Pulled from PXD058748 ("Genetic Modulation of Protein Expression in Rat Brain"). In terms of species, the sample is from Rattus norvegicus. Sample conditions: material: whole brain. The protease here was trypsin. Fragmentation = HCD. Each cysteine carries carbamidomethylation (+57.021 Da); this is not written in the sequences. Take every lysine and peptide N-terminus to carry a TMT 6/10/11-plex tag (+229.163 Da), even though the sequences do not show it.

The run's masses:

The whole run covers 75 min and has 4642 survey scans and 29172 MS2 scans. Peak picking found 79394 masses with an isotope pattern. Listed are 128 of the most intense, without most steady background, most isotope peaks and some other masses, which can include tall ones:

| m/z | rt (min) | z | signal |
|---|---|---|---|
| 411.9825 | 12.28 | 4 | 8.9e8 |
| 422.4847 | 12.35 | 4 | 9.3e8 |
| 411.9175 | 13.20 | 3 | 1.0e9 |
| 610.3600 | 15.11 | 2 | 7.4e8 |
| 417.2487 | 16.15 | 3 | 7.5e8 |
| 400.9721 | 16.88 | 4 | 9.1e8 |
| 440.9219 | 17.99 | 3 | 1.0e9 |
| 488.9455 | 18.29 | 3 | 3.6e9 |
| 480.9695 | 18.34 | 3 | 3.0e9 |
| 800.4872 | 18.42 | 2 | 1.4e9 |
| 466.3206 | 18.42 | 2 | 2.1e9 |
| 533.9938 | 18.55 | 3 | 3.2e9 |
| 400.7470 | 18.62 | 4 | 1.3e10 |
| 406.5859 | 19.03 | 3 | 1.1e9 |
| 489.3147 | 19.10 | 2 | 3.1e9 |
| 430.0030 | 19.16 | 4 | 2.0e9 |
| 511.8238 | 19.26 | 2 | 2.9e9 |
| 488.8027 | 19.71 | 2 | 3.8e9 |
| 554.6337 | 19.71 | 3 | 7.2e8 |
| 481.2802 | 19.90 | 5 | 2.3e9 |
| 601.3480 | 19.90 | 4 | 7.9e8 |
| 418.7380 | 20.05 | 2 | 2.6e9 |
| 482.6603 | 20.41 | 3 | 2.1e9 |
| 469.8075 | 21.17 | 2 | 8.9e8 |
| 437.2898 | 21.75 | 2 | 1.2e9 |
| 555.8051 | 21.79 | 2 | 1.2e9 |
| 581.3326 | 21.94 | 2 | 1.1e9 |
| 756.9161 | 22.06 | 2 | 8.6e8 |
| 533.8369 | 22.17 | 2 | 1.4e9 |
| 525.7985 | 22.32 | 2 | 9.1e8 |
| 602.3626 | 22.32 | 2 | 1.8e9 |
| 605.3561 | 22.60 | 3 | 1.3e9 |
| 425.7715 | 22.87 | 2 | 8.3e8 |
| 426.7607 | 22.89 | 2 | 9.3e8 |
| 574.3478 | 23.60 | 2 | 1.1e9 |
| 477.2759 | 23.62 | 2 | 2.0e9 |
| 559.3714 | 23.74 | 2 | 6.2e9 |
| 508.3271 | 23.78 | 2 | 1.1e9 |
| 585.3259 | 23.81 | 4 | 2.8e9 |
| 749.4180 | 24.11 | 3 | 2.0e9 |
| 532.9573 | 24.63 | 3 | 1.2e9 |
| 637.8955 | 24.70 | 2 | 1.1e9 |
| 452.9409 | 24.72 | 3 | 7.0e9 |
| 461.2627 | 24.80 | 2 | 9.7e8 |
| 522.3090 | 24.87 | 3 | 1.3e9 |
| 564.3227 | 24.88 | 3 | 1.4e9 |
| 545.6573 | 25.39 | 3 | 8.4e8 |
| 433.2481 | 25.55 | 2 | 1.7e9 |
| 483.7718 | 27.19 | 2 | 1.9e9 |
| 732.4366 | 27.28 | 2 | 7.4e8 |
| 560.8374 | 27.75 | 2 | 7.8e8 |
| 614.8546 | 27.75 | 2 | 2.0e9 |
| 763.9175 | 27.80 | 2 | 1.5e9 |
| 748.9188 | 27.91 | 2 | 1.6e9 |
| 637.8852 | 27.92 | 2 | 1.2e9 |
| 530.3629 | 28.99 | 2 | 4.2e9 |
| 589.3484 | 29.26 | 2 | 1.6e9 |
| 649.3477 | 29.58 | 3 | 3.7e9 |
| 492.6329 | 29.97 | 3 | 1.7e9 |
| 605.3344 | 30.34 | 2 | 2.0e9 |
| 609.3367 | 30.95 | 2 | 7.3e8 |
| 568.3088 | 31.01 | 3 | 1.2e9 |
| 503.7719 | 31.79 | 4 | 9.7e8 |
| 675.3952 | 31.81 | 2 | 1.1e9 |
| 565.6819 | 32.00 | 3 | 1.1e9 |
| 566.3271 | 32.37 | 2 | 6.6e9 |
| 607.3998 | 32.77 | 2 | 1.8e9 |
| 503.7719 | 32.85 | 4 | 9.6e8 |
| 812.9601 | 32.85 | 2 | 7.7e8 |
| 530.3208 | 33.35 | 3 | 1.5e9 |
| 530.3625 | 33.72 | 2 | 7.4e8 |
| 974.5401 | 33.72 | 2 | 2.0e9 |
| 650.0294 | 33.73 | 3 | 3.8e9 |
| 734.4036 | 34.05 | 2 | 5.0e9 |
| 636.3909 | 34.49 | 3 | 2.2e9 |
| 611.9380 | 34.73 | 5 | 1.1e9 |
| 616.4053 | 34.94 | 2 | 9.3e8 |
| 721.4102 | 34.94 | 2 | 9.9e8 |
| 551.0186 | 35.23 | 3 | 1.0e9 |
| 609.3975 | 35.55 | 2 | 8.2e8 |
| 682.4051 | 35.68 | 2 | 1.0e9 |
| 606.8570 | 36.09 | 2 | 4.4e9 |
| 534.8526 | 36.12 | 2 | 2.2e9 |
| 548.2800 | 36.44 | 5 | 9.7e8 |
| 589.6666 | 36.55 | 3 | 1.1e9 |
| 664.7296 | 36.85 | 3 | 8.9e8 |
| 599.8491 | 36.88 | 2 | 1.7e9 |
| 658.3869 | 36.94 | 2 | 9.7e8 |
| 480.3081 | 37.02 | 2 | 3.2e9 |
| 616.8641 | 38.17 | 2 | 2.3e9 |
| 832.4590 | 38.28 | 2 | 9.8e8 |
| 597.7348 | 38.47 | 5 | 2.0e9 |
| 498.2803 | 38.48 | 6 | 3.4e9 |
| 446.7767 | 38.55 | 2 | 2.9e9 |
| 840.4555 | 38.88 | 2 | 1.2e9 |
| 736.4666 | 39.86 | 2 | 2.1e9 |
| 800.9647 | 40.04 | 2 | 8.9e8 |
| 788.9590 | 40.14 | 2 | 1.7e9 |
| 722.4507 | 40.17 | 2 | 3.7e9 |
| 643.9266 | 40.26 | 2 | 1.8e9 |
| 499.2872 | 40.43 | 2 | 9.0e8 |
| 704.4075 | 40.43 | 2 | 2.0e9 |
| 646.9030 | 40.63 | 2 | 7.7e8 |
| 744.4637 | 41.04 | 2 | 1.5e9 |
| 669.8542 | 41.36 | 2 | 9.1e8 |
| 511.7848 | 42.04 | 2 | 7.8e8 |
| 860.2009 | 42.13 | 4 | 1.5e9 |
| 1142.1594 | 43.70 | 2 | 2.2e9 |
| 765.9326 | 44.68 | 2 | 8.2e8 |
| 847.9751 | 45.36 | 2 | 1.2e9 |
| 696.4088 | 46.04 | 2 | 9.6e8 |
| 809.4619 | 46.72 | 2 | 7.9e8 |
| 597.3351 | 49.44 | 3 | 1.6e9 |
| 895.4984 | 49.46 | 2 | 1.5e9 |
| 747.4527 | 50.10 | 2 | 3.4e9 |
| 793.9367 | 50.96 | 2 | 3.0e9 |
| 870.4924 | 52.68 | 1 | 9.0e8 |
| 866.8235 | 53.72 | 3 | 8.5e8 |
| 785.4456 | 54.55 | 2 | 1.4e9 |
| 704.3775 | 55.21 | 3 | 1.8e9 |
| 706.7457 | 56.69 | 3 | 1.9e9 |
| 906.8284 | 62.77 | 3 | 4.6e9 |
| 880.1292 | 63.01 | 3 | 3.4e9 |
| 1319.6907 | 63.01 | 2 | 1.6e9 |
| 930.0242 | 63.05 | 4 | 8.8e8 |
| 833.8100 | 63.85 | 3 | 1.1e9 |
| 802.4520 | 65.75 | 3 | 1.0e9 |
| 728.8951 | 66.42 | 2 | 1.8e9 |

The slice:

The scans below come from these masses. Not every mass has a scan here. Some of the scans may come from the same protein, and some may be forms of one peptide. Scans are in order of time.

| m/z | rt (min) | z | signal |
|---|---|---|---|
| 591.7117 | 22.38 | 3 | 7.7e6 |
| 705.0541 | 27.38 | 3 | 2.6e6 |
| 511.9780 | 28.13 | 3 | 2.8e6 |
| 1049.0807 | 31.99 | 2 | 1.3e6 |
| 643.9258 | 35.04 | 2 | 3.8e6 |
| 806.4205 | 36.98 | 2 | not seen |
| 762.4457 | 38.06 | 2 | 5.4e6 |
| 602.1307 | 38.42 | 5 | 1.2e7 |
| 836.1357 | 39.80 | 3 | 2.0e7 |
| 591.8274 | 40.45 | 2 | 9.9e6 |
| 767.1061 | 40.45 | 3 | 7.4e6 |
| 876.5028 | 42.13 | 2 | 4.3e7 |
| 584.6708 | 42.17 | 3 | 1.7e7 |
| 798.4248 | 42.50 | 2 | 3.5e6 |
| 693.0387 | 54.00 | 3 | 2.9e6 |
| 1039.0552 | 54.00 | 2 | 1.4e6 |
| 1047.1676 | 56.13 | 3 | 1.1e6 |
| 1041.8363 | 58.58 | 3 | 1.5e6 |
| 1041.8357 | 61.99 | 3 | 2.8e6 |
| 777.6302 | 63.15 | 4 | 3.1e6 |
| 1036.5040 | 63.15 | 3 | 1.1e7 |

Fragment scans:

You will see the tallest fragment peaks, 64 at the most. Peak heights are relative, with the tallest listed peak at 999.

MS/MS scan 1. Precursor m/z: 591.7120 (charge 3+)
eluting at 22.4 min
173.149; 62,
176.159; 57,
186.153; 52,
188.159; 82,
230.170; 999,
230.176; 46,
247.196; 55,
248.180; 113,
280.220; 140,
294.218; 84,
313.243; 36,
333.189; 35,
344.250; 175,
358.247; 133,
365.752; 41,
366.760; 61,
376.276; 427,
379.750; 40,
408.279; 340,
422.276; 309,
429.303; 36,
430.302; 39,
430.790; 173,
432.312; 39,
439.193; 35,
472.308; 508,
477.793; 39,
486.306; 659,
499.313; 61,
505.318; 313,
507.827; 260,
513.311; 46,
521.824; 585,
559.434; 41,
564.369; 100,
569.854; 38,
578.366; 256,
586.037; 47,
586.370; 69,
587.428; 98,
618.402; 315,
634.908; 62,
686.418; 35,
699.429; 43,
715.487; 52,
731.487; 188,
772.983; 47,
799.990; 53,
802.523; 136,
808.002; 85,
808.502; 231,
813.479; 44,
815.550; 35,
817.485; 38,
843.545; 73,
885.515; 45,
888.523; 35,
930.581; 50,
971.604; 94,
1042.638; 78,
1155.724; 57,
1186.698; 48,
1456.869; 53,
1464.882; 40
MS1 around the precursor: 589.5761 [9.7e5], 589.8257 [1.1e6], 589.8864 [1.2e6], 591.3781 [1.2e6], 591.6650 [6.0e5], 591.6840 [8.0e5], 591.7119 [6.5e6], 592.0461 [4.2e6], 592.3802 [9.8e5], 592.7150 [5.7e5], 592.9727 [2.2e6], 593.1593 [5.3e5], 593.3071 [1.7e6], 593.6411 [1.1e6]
Peak annotations: [(376.276, "y1"), (505.318, "y2"), (618.402, "y3"), (731.487, "y4"), (802.523, "y5"), (930.581, "y6"), (1186.698, "y8"), (587.428, "b1"), (294.218, "b1^2"), (715.487, "b2"), (358.247, "b2^2"), (843.545, "b3"), (422.276, "b3^2"), (971.604, "b4"), (486.306, "b4^2"), (1042.638, "b5"), (521.824, "b5^2"), (1155.724, "b6"), (578.366, "b6^2"), (634.908, "b7^2"), (699.429, "b8^2"), (477.793, "b4-17^2"), (513.311, "b5-17^2"), (569.854, "b6-17^2"), (559.434, "a1"), (815.550, "a3"), (586.037, "parent-17^3"), (230.170, "whole tag"), (586.370, "parent-17^3 M+1")]
Best candidate: KQQQALLEK
Match confidence: firm
Not ruled out: none close

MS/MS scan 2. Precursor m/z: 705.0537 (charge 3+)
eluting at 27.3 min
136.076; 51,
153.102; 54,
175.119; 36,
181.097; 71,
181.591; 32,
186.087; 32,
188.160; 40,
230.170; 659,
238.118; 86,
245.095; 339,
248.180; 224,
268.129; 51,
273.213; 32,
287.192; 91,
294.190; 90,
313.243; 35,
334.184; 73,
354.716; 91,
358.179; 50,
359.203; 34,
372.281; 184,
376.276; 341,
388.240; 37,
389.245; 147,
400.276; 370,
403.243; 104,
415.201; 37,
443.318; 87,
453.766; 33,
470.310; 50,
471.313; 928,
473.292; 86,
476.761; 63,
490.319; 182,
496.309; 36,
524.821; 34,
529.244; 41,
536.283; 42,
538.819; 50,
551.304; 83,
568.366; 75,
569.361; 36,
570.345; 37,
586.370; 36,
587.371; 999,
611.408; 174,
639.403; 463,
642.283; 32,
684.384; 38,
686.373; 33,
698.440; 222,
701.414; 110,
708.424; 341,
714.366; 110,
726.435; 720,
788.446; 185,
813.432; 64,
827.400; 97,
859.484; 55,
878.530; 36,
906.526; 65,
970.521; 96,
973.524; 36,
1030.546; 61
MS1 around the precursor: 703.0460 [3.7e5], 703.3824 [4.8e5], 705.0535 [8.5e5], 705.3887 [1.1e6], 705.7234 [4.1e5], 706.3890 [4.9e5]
Peak annotations: [(376.276, "y1"), (490.319, "y2"), (587.371, "y3"), (294.190, "y3^2"), (701.414, "y4"), (788.446, "y5"), (859.484, "y6"), (973.524, "y7"), (1030.546, "y8"), (287.192, "b1"), (400.276, "b2"), (471.313, "b3"), (568.366, "b4"), (639.403, "b5"), (726.435, "b6"), (970.521, "b8"), (473.292, "y2-17"), (569.361, "y3-18"), (570.345, "y3-17"), (684.384, "y4-17"), (708.424, "b6-18"), (906.526, "b8-64"), (372.281, "a2"), (443.318, "a3"), (611.408, "a5"), (698.440, "a6"), (186.087, "int(NA)"), (245.095, "int(PM[Oxidation])"), (358.179, "int(PM[Oxidation]L)"), (415.201, "int(PM[Oxidation]LG)"), (529.244, "int(PM[Oxidation]LGN)"), (230.170, "whole tag")]
Best candidate: GIAPASPM[Oxidation]LGNASNPNK
Match confidence: firm
Not ruled out: none close

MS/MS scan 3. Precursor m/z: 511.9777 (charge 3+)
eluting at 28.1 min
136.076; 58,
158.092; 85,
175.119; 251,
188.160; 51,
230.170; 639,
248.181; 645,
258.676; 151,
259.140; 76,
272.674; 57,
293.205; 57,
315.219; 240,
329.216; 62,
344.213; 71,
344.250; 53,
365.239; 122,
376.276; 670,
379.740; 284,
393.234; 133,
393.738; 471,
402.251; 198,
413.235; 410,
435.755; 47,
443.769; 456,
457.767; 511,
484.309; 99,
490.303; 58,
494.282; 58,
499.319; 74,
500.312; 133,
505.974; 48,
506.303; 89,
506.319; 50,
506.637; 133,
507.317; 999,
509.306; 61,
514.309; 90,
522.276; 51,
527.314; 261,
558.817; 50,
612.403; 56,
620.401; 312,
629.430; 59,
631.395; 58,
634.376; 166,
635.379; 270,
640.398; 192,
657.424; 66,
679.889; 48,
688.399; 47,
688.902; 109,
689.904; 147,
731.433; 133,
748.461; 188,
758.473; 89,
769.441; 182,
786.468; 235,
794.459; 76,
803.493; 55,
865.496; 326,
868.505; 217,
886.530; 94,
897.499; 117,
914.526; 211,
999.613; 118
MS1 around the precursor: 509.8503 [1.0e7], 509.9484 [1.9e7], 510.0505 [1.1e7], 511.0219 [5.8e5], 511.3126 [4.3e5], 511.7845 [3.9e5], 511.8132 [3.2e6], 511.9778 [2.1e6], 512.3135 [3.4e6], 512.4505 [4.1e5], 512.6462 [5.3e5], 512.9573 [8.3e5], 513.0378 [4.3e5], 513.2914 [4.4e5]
Peak annotations: [(376.276, "y1"), (507.317, "y2"), (620.401, "y3"), (748.461, "y4"), (272.674, "b3^2"), (657.424, "b4"), (329.216, "b4^2"), (786.468, "b5"), (393.738, "b5^2"), (914.526, "b6"), (457.767, "b6^2"), (514.309, "b7^2"), (731.433, "y4-17"), (527.314, "b3-17"), (640.398, "b4-17"), (769.441, "b5-17"), (897.499, "b6-17"), (629.430, "a4"), (758.473, "a5"), (886.530, "a6"), (505.974, "parent-18^3"), (506.303, "parent-17^3"), (230.170, "whole tag"), (506.637, "parent-17^3 M+1")]
Best candidate: RGTLEQIMK
Match confidence: firm
Not ruled out: none close

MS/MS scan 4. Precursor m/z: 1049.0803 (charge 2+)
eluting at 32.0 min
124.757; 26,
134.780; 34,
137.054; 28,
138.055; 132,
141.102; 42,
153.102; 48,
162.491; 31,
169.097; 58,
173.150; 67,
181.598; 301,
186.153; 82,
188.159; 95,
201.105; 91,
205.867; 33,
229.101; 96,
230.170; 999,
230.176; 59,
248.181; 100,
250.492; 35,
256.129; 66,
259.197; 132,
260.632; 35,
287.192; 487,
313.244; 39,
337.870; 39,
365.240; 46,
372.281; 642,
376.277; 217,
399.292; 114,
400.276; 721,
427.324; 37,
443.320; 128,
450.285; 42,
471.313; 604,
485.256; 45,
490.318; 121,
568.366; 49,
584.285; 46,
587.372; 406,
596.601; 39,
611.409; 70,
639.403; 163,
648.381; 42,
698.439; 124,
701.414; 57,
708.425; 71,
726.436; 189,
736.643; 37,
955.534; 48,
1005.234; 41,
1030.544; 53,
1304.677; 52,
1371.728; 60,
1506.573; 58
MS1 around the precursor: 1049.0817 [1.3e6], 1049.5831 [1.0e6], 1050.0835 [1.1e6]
Against scan 2, this peptide measures about 15.99 Da lighter. The peaks in common include scan 2's b4, b5, b6, y1, y2, y3, y4 and y8.
Peak annotations: [(376.277, "y1"), (490.318, "y2"), (587.372, "y3"), (701.414, "y4"), (1030.544, "y8"), (1371.728, "y11"), (287.192, "b1"), (400.276, "b2"), (471.313, "b3"), (568.366, "b4"), (639.403, "b5"), (726.436, "b6"), (708.425, "b6-18"), (259.197, "a1"), (372.281, "a2"), (443.320, "a3"), (611.409, "a5"), (698.439, "a6"), (141.102, "int(AP-28)"), (169.097, "int(AP)"), (201.105, "int(PM-28)"), (229.101, "int(PM)"), (256.129, "int(PAS)"), (584.285, "int(PMLGNA)"), (230.170, "whole tag")]
Best candidate: GIAPASPMLGNASNPNK
Match confidence: firm
Not ruled out: none close

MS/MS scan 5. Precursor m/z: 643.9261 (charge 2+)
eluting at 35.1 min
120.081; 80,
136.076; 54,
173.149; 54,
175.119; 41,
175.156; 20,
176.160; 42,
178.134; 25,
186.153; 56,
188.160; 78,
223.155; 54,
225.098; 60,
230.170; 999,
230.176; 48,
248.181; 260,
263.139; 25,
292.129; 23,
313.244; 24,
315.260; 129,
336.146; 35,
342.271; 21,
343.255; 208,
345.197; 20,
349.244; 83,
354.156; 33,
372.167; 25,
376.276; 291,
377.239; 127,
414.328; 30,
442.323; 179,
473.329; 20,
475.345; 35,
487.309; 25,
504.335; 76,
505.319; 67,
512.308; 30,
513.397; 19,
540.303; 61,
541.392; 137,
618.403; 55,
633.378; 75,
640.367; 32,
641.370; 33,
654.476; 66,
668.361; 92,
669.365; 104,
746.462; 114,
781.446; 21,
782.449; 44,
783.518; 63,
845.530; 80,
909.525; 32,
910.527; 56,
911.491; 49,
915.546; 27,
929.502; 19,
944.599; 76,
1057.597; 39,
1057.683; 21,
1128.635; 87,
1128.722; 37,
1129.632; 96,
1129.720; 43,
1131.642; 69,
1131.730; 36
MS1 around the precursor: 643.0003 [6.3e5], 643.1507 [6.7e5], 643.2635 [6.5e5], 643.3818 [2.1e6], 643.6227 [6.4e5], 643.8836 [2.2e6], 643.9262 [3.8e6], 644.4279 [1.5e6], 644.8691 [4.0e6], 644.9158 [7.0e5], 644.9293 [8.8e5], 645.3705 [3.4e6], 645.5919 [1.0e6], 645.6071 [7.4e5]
Peak annotations: [(376.276, "y1"), (504.335, "y2"), (633.378, "y3"), (746.462, "y4"), (845.530, "y5"), (944.599, "y6"), (343.255, "b1"), (442.323, "b2"), (541.392, "b3"), (654.476, "b4"), (783.518, "b5"), (487.309, "y2-17"), (315.260, "a1"), (414.328, "a2"), (513.397, "a3"), (230.170, "whole tag")]
Best candidate: IVVLEQK
Match confidence: firm
Not ruled out: none close

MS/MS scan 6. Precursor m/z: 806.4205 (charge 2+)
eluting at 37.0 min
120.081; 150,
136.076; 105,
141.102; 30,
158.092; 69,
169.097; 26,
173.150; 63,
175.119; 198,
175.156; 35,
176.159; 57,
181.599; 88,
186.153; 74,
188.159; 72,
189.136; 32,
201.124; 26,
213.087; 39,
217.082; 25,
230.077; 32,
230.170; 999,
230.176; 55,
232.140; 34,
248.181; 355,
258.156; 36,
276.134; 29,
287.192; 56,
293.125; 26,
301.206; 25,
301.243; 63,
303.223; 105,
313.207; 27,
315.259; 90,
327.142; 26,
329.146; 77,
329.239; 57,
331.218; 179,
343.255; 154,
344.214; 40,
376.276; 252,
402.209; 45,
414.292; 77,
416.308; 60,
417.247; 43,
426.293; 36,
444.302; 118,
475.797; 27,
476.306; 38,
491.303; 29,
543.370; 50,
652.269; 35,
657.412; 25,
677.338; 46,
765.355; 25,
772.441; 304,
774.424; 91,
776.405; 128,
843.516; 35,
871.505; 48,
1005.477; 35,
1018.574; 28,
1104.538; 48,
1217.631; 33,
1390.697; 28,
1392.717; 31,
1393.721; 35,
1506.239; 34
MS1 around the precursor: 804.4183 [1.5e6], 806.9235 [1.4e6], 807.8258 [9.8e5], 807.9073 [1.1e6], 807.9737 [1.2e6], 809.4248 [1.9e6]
Peak annotations: [(175.119, "y1"), (331.218, "b1"), (444.302, "b2"), (543.370, "b3"), (657.412, "b4"), (772.441, "b5"), (871.505, "b6"), (1018.574, "b7"), (158.092, "y1-17"), (258.156, "y2-64"), (402.209, "y4-64"), (677.338, "y6-64"), (776.405, "y7-64"), (1005.477, "y9-64"), (1104.538, "y10-64"), (1217.631, "y11-64"), (426.293, "b2-18"), (303.223, "a1"), (416.308, "a2"), (843.516, "a6"), (774.424, "parent-64^2"), (329.146, "int(VND)"), (120.081, "Imm-F"), (230.170, "whole tag")]
Best candidate: TIVNDVFQGSM[Oxidation]R
Match confidence: firm
Not ruled out: none close

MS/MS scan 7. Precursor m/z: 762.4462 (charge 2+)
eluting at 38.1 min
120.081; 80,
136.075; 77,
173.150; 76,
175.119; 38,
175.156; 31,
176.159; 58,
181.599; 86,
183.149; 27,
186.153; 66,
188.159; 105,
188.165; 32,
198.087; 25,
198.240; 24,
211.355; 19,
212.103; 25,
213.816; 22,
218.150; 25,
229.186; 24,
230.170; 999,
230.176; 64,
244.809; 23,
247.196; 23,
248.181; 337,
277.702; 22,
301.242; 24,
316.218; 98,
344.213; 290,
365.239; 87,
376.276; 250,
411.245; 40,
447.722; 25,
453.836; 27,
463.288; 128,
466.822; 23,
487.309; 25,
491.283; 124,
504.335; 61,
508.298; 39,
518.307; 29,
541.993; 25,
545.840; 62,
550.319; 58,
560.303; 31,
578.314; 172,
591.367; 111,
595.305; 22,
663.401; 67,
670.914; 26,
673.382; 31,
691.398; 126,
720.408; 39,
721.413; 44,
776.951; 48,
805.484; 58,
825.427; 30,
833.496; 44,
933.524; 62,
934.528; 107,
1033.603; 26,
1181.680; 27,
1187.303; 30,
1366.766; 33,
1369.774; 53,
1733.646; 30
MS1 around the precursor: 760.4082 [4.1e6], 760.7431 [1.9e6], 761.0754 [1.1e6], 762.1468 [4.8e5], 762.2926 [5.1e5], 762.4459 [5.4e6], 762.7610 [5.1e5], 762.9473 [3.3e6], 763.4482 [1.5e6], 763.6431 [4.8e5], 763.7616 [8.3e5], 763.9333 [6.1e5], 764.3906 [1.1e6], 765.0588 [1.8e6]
Peak annotations: [(376.276, "y1"), (504.335, "y2"), (591.367, "y3"), (720.408, "y4"), (833.496, "y5"), (1033.603, "y7"), (344.213, "b1"), (491.283, "b2"), (578.314, "b3"), (691.398, "b4"), (933.524, "b6"), (487.309, "y2-17"), (508.298, "y7-18^2"), (560.303, "b3-18"), (673.382, "b4-18"), (316.218, "a1"), (463.288, "a2"), (550.319, "a3"), (663.401, "a4"), (120.081, "Imm-F"), (230.170, "whole tag")]
Best candidate: NFSLLESQK
Match confidence: firm
Not ruled out: none close

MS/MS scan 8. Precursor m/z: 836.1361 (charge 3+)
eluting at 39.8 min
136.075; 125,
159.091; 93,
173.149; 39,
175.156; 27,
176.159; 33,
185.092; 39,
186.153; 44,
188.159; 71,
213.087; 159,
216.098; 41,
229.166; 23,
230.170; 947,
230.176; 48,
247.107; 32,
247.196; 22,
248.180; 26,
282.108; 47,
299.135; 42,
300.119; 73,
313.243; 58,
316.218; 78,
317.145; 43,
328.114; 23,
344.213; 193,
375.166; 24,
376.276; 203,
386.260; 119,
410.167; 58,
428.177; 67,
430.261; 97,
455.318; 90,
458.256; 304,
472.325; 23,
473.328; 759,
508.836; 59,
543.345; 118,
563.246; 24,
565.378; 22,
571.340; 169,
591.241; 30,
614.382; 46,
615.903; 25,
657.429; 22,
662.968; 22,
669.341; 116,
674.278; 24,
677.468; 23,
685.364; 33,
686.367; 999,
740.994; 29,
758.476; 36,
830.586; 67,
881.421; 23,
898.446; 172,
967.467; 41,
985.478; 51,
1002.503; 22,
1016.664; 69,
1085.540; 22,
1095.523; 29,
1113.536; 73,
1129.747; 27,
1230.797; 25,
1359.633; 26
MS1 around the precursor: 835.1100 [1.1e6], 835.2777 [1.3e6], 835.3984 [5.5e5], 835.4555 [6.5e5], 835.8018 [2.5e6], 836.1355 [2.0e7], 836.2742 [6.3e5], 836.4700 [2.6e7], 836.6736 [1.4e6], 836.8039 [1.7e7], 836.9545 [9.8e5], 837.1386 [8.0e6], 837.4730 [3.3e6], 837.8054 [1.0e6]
Peak annotations: [(376.276, "y1"), (473.328, "y2"), (830.586, "y3"), (1016.664, "y4"), (508.836, "y4^2"), (1129.747, "y5"), (565.378, "y5^2"), (1230.797, "y6"), (615.903, "y6^2"), (344.213, "b1"), (458.256, "b2"), (571.340, "b3"), (686.367, "b4"), (898.446, "b6"), (985.478, "b7"), (1113.536, "b8"), (455.318, "y2-18"), (669.341, "b4-17"), (881.421, "b6-17"), (967.467, "b7-18"), (1095.523, "b8-18"), (1359.633, "b10-18"), (316.218, "a1"), (430.261, "a2"), (543.345, "a3"), (1085.540, "a8"), (185.092, "int(DP-28)"), (213.087, "int(DP)"), (216.098, "int(SQ)"), (282.108, "int(PDS-18)"), (300.119, "int(PDS)"), (328.114, "int(DPD)"), (428.177, "int(PDSQ)"), (591.241, "int(PDSQY)"), (657.429, "int(LWK)"), (758.476, "int(TLWK)"), (136.075, "Imm-Y"), (159.091, "Imm-W"), (230.170, "whole tag")]
Best candidate: NNLDPDSQYTLWKPK
Match confidence: firm
Not ruled out: none close

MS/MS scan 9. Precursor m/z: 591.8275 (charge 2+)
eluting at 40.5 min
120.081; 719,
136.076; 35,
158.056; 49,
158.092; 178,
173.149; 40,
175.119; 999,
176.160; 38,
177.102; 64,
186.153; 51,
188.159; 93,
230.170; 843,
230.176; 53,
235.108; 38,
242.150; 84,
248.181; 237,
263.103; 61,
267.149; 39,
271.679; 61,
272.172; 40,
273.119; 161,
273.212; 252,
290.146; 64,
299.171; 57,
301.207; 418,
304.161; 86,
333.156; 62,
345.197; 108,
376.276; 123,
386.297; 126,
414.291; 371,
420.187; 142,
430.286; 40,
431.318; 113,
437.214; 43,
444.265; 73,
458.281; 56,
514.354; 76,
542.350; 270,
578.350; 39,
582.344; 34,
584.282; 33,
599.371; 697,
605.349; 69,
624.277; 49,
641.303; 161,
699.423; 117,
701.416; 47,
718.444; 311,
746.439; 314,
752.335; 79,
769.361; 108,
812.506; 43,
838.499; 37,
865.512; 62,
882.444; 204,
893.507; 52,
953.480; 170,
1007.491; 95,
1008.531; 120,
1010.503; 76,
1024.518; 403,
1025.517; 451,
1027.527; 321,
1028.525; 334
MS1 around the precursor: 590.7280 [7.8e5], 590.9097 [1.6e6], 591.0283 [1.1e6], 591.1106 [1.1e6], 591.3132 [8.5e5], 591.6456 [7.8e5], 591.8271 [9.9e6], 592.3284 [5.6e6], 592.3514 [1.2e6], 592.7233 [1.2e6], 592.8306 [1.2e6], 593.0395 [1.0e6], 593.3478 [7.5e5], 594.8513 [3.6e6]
Peak annotations: [(175.119, "y1"), (290.146, "y2"), (437.214, "y3"), (584.282, "y4"), (641.303, "y5"), (769.361, "y6"), (882.444, "y7"), (301.207, "b1"), (414.291, "b2"), (542.350, "b3"), (599.371, "b4"), (746.439, "b5"), (893.507, "b6"), (1008.531, "b7"), (158.092, "y1-17"), (273.119, "y2-17"), (420.187, "y3-17"), (624.277, "y5-17"), (752.335, "y6-17"), (582.344, "b4-17"), (273.212, "a1"), (386.297, "a2"), (514.354, "a3"), (718.444, "a5"), (865.512, "a6"), (235.108, "int(FD-28)"), (242.150, "int(LQ)"), (263.103, "int(FD)"), (299.171, "int(LQG)"), (333.156, "int(QGF)"), (120.081, "Imm-F"), (230.170, "whole tag")]
Best candidate: ALQGFFDR
Match confidence: firm
Not ruled out: none close

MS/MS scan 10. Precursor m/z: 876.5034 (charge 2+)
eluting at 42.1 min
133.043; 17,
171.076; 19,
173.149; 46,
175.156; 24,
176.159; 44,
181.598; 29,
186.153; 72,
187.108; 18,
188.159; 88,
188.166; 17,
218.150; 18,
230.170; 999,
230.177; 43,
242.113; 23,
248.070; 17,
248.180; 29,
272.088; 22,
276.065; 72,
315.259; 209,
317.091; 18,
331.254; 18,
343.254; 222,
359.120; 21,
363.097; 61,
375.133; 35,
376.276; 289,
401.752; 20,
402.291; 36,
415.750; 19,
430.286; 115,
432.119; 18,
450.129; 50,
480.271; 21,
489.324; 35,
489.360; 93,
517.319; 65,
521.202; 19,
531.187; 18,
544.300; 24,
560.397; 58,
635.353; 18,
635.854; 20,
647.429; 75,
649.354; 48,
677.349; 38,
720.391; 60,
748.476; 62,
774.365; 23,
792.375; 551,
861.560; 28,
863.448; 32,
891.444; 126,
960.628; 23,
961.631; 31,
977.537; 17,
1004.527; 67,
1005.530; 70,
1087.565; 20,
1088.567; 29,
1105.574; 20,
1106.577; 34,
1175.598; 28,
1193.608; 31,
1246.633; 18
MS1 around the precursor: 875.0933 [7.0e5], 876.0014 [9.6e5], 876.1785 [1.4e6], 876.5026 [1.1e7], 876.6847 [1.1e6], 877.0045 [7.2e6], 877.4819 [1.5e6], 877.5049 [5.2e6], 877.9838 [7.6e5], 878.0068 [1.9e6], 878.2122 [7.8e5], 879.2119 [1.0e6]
Peak annotations: [(376.276, "y1"), (489.360, "y2"), (560.397, "y3"), (647.429, "y4"), (748.476, "y5"), (861.560, "y6"), (960.628, "y7"), (343.254, "b1"), (430.286, "b2"), (517.319, "b3"), (677.349, "b4"), (792.375, "b5"), (891.444, "b6"), (1004.527, "b7"), (1105.574, "b8"), (774.365, "b5-18"), (1087.565, "b8-18"), (315.259, "a1"), (402.291, "a2"), (489.324, "a3"), (649.354, "a4"), (863.448, "a6"), (248.070, "int(SC)"), (276.065, "int(CD)"), (363.097, "int(SCD)"), (375.133, "int(CDV)"), (450.129, "int(SSCD)"), (133.043, "Imm-C(cam)"), (230.170, "whole tag"), (1005.530, "b7 M+1")]
Best candidate: LSSCDVLTSAIK
Match confidence: firm
Not ruled out: none close

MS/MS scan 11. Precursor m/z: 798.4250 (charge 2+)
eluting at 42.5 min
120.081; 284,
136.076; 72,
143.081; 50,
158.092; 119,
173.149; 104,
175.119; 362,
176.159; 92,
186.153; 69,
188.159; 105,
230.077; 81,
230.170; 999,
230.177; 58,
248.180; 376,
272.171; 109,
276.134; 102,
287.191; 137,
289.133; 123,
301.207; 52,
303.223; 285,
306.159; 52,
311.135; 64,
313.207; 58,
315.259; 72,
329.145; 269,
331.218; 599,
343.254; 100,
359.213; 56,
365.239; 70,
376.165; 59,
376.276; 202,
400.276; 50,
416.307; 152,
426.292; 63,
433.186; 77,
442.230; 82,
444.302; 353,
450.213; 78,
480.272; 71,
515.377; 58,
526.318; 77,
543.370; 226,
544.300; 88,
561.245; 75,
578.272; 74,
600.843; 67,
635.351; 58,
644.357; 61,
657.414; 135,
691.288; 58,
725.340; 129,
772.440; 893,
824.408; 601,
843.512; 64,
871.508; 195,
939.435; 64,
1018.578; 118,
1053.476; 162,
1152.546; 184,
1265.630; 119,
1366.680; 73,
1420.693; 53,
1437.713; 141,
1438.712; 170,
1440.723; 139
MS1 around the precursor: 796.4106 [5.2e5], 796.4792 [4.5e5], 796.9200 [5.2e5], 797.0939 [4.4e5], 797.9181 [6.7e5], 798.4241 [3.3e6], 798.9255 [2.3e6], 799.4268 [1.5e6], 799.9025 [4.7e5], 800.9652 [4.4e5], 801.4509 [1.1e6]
Relative to scan 6, the neutral mass is about 15.99 Da lighter. Recurring here: that scan's b1, b2, b3, b4, b5, b6, b7 and y1.
Peak annotations: [(175.119, "y1"), (306.159, "y2"), (450.213, "y4"), (578.272, "y5"), (725.340, "y6"), (824.408, "y7"), (939.435, "y8"), (1053.476, "y9"), (1152.546, "y10"), (1265.630, "y11"), (331.218, "b1"), (444.302, "b2"), (543.370, "b3"), (657.414, "b4"), (772.440, "b5"), (871.508, "b6"), (1018.578, "b7"), (158.092, "y1-17"), (289.133, "y2-17"), (376.165, "y3-17"), (433.186, "y4-17"), (561.245, "y5-17"), (426.292, "b2-18"), (303.223, "a1"), (416.307, "a2"), (515.377, "a3"), (843.512, "a6"), (230.077, "int(ND)"), (276.134, "int(FQ)"), (329.145, "int(VND)"), (442.230, "int(IVND)"), (120.081, "Imm-F"), (230.170, "whole tag")]
Best candidate: TIVNDVFQGSMR
Match confidence: firm
Not ruled out: none close

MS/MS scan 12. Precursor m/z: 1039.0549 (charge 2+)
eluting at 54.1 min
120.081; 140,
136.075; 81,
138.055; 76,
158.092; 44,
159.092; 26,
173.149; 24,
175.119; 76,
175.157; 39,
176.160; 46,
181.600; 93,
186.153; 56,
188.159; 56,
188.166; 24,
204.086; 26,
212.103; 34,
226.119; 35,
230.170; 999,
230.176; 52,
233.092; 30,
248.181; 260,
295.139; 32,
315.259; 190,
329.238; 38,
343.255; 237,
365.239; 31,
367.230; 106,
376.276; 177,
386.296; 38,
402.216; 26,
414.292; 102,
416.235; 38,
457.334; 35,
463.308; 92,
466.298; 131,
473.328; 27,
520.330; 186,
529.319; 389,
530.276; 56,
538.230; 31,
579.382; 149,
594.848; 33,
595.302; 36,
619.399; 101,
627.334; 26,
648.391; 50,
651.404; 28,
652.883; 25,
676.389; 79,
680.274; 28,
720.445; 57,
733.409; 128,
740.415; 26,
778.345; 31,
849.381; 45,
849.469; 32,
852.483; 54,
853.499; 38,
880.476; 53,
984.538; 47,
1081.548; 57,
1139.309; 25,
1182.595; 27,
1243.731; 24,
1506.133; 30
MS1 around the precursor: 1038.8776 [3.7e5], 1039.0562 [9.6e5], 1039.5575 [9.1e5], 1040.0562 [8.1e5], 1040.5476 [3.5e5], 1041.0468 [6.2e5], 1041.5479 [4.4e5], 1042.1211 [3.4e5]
Peak annotations: [(376.276, "y1"), (463.308, "y2"), (520.330, "y3"), (619.399, "y4"), (720.445, "y5"), (343.255, "b1"), (414.292, "b2"), (529.319, "b3"), (676.389, "b4"), (733.409, "b5"), (880.476, "b6"), (1081.548, "b8"), (315.259, "a1"), (386.296, "a2"), (648.391, "a4"), (852.483, "a6"), (120.081, "Imm-F"), (230.170, "whole tag")]
Best candidate: IADFGFSNEFTVGSK
Match confidence: firm
Not ruled out: none close

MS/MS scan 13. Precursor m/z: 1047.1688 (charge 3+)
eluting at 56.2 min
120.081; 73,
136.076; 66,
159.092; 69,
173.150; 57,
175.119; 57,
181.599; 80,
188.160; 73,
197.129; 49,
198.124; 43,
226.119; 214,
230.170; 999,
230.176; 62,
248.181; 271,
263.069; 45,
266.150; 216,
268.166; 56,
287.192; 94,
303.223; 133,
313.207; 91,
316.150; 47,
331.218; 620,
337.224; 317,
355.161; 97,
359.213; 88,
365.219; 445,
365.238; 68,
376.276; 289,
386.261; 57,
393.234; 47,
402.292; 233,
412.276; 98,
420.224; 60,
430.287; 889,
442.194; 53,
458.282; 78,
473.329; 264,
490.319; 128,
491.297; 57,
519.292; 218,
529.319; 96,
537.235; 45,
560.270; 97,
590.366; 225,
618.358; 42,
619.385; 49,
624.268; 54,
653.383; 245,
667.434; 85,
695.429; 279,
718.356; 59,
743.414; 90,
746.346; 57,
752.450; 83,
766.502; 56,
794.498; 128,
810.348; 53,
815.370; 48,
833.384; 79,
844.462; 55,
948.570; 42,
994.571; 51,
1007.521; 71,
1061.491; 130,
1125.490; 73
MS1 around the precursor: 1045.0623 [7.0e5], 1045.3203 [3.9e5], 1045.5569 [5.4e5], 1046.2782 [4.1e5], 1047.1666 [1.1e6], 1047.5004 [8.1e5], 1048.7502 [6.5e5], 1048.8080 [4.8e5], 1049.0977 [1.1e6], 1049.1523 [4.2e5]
Peak annotations: [(376.276, "y1"), (490.319, "y2"), (653.383, "y3"), (752.450, "y4"), (994.571, "y6"), (537.235, "b2"), (624.268, "b3"), (810.348, "b4"), (1125.490, "b7"), (560.270, "b3-64"), (746.346, "b4-64"), (833.384, "b5-64"), (1061.491, "b7-64"), (136.076, "Imm-Y"), (159.092, "Imm-W"), (230.170, "whole tag")]
Best candidate: M[Oxidation]CSWSLDMLSTPQESM[Oxidation]ELVYNK
Match confidence: tentative
Not ruled out: M[Oxidation]CSWSLDM[Oxidation]LSTPQESMELVYNK (tentative)

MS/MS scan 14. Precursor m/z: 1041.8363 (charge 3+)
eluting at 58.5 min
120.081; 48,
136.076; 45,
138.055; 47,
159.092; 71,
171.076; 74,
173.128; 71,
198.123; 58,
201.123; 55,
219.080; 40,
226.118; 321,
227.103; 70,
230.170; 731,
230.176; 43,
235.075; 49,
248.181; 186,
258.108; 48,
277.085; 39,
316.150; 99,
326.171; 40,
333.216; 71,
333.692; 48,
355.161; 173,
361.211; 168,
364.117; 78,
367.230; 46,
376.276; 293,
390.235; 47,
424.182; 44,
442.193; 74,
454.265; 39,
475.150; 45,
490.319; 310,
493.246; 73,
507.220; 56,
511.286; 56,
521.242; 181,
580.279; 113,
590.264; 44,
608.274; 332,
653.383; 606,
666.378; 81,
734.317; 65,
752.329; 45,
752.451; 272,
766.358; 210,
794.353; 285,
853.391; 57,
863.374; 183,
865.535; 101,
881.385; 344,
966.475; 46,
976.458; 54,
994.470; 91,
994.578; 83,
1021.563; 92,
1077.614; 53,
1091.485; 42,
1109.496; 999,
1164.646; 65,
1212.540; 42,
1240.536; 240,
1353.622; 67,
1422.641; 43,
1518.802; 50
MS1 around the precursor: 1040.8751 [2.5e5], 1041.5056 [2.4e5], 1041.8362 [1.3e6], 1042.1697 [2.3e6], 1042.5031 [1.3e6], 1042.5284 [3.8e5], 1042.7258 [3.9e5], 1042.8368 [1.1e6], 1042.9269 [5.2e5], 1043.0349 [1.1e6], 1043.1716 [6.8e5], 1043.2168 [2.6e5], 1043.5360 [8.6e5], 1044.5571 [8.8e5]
Peak annotations: [(376.276, "y1"), (490.319, "y2"), (653.383, "y3"), (752.451, "y4"), (865.535, "y5"), (994.578, "y6"), (361.211, "b1"), (521.242, "b2"), (608.274, "b3"), (794.353, "b4"), (881.385, "b5"), (994.470, "b6"), (1109.496, "b7"), (1240.536, "b8"), (1353.622, "b9"), (1077.614, "y7-64"), (1164.646, "y8-64"), (1518.802, "y11-64"), (590.264, "b3-18"), (863.374, "b5-18"), (976.458, "b6-18"), (1091.485, "b7-18"), (1422.641, "b10-18"), (333.216, "a1"), (493.246, "a2"), (580.279, "a3"), (766.358, "a4"), (853.391, "a5"), (966.475, "a6"), (1212.540, "a8"), (173.128, "int(SL-28)"), (198.123, "int(PQ-28)"), (201.123, "int(SL)"), (226.118, "int(PQ)"), (235.075, "int(SM[Oxidation])"), (258.108, "int(QE)"), (277.085, "int(M[Oxidation]E)"), (316.150, "int(SLD)"), (355.161, "int(PQE)"), (364.117, "int(ESM[Oxidation])"), (442.193, "int(PQES)"), (136.076, "Imm-Y"), (159.092, "Imm-W"), (230.170, "whole tag")]
Best candidate: MCSWSLDMLSTPQESM[Oxidation]ELVYNK
Match confidence: firm
Not ruled out: none close

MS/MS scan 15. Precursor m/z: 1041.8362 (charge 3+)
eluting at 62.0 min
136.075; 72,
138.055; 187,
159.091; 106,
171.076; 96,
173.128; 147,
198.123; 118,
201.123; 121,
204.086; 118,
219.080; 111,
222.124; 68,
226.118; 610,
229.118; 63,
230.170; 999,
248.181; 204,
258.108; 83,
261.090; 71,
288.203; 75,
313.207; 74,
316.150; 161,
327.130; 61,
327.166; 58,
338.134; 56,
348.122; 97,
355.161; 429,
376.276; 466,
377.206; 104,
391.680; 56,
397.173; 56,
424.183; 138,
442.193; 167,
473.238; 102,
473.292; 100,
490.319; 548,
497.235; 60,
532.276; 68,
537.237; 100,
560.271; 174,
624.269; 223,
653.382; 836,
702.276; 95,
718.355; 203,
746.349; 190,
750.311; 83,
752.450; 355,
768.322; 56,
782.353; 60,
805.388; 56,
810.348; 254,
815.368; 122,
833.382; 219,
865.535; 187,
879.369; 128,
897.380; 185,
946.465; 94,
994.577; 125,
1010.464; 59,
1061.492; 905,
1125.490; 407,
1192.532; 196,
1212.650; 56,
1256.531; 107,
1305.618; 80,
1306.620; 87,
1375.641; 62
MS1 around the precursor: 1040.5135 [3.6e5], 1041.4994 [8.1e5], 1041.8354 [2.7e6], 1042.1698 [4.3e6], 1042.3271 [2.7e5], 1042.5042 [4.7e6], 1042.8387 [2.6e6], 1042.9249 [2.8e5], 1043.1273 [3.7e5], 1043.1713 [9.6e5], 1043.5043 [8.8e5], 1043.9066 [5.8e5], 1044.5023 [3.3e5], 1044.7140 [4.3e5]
The same precursor as scan 14, but 3 min later. A modification may sit on another residue here, which would move the fragments between the two sites. Shared peaks include scan 14's y1, y2, y3, y4, y5 and y6.
Peak annotations: [(376.276, "y1"), (490.319, "y2"), (653.382, "y3"), (752.450, "y4"), (865.535, "y5"), (994.577, "y6"), (1212.650, "y8"), (377.206, "b1"), (537.237, "b2"), (624.269, "b3"), (810.348, "b4"), (897.380, "b5"), (1010.464, "b6"), (1125.490, "b7"), (1256.531, "b8"), (473.292, "y2-17"), (473.238, "b2-64"), (560.271, "b3-64"), (746.349, "b4-64"), (833.382, "b5-64"), (879.369, "b5-18"), (946.465, "b6-64"), (1061.492, "b7-64"), (1192.532, "b8-64"), (1305.618, "b9-64"), (782.353, "a4"), (316.150, "int(SLD)"), (327.166, "int(TPQ)"), (348.122, "int(ESM)"), (355.161, "int(PQE)"), (442.193, "int(PQES)"), (702.276, "int(PQESME)"), (136.075, "Imm-Y"), (159.091, "Imm-W"), (230.170, "whole tag"), (1306.620, "b9-64 M+1")]
Best candidate: M[Oxidation]CSWSLDMLSTPQESMELVYNK
Match confidence: firm
Not ruled out: none close

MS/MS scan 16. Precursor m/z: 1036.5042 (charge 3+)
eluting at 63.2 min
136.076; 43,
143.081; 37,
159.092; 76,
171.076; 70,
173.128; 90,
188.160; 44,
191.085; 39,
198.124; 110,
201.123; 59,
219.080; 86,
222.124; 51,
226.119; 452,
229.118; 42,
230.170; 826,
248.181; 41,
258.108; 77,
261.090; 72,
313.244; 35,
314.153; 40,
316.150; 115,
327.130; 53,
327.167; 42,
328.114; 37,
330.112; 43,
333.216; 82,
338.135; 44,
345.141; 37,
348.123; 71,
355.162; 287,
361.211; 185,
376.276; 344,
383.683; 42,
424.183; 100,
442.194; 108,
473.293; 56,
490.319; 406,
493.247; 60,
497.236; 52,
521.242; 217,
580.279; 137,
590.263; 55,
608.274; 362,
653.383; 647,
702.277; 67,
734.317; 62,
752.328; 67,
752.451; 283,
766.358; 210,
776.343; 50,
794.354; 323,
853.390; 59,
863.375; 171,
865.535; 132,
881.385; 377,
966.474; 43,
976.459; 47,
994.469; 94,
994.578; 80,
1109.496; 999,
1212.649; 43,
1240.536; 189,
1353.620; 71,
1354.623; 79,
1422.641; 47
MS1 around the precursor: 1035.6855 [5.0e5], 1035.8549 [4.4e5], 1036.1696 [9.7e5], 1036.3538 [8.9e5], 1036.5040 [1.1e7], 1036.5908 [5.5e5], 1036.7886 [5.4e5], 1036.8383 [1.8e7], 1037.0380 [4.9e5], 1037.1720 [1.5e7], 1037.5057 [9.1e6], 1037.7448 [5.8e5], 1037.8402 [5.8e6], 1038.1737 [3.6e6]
Against scan 15, this peptide measures about 16.00 Da lighter. The peaks in common include scan 15's y1, y2, y3, y4, y5, y6 and y8. Moved by the same mass: scan 15's b1 to 361.211, b2 to 521.242, b3 to 608.274, b4 to 794.354, b5 to 881.385.
Peak annotations: [(376.276, "y1"), (490.319, "y2"), (653.383, "y3"), (752.451, "y4"), (865.535, "y5"), (994.578, "y6"), (1212.649, "y8"), (361.211, "b1"), (521.242, "b2"), (608.274, "b3"), (794.354, "b4"), (881.385, "b5"), (994.469, "b6"), (1109.496, "b7"), (1240.536, "b8"), (1353.620, "b9"), (473.293, "y2-17"), (590.263, "b3-18"), (776.343, "b4-18"), (863.375, "b5-18"), (976.459, "b6-18"), (1422.641, "b10-18"), (333.216, "a1"), (493.247, "a2"), (580.279, "a3"), (766.358, "a4"), (853.390, "a5"), (966.474, "a6"), (173.128, "int(SL-28)"), (191.085, "int(SM-28)"), (198.124, "int(PQ-28)"), (201.123, "int(SL)"), (219.080, "int(SM)"), (226.119, "int(PQ)"), (229.118, "int(LD)"), (258.108, "int(QE)"), (261.090, "int(ME)"), (316.150, "int(SLD)"), (327.130, "int(QES-18)"), (327.167, "int(TPQ)"), (330.112, "int(ESM-18)"), (345.141, "int(QES)"), (348.123, "int(ESM)"), (355.162, "int(PQE)"), (442.194, "int(PQES)"), (702.277, "int(PQESME)"), (136.076, "Imm-Y"), (159.092, "Imm-W"), (230.170, "whole tag"), (1354.623, "b9 M+1")]
Best candidate: MCSWSLDMLSTPQESMELVYNK
Match confidence: firm
Not ruled out: none close

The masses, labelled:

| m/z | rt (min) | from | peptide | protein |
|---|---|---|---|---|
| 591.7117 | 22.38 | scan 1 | KQQQALLEK | Slc4a1ap |
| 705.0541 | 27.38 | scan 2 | GIAPASPM[Oxidation]LGNASNPNK | Mark3 |
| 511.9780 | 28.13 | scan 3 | RGTLEQIMK | Mark3 (or a close relative) |
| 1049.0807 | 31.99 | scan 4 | GIAPASPMLGNASNPNK | Mark3 |
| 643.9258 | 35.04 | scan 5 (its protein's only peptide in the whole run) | IVVLEQK | Golga1 (rests on one peptide) |
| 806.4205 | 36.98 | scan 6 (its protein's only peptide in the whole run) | TIVNDVFQGSM[Oxidation]R | Usp39 (rests on one peptide) |
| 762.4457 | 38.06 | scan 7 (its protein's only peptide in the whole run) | NFSLLESQK | Ciao3 (rests on one peptide) |
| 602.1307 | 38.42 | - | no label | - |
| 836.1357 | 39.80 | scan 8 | NNLDPDSQYTLWKPK | Dhrs7 |
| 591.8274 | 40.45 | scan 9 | ALQGFFDR | Slc4a1ap |
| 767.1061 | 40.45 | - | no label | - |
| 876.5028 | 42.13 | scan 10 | LSSCDVLTSAIK | Eprs1 |
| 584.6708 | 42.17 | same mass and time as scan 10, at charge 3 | LSSCDVLTSAIK | Eprs1 |
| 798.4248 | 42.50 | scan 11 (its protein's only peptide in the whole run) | TIVNDVFQGSMR | Usp39 (rests on one peptide) |
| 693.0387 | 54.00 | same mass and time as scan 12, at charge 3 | IADFGFSNEFTVGSK | a variant or close relative of Mark3 |
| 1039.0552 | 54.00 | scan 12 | IADFGFSNEFTVGSK | a variant or close relative of Mark3 |
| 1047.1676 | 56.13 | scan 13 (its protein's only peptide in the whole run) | M[Oxidation]CSWSLDMLSTPQESM[Oxidation]ELVYNK (site uncertain) | Dync1i1 (rests on one peptide) |
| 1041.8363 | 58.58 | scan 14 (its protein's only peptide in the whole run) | MCSWSLDMLSTPQESM[Oxidation]ELVYNK | Dync1i1 (rests on one peptide) |
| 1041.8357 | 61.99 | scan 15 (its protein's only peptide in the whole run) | M[Oxidation]CSWSLDMLSTPQESMELVYNK | Dync1i1 (rests on one peptide) |
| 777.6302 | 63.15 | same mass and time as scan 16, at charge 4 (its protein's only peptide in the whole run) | MCSWSLDMLSTPQESMELVYNK | Dync1i1 (rests on one peptide) |
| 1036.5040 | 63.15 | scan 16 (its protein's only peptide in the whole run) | MCSWSLDMLSTPQESMELVYNK | Dync1i1 (rests on one peptide) |

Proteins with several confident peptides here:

- Scans 1 and 9: 2 peptides of Solute carrier family 4 member 1 adaptor protein (Slc4a1ap, A0A8I6A1K0). These scans cover residues 243-251 and 319-326 of its 738 residues.
- Scans 2, 3, 4 and 12: 3 peptides of MAP/microtubule affinity-regulating kinase 3 (Mark3, Q8VHF0) or of its close relatives.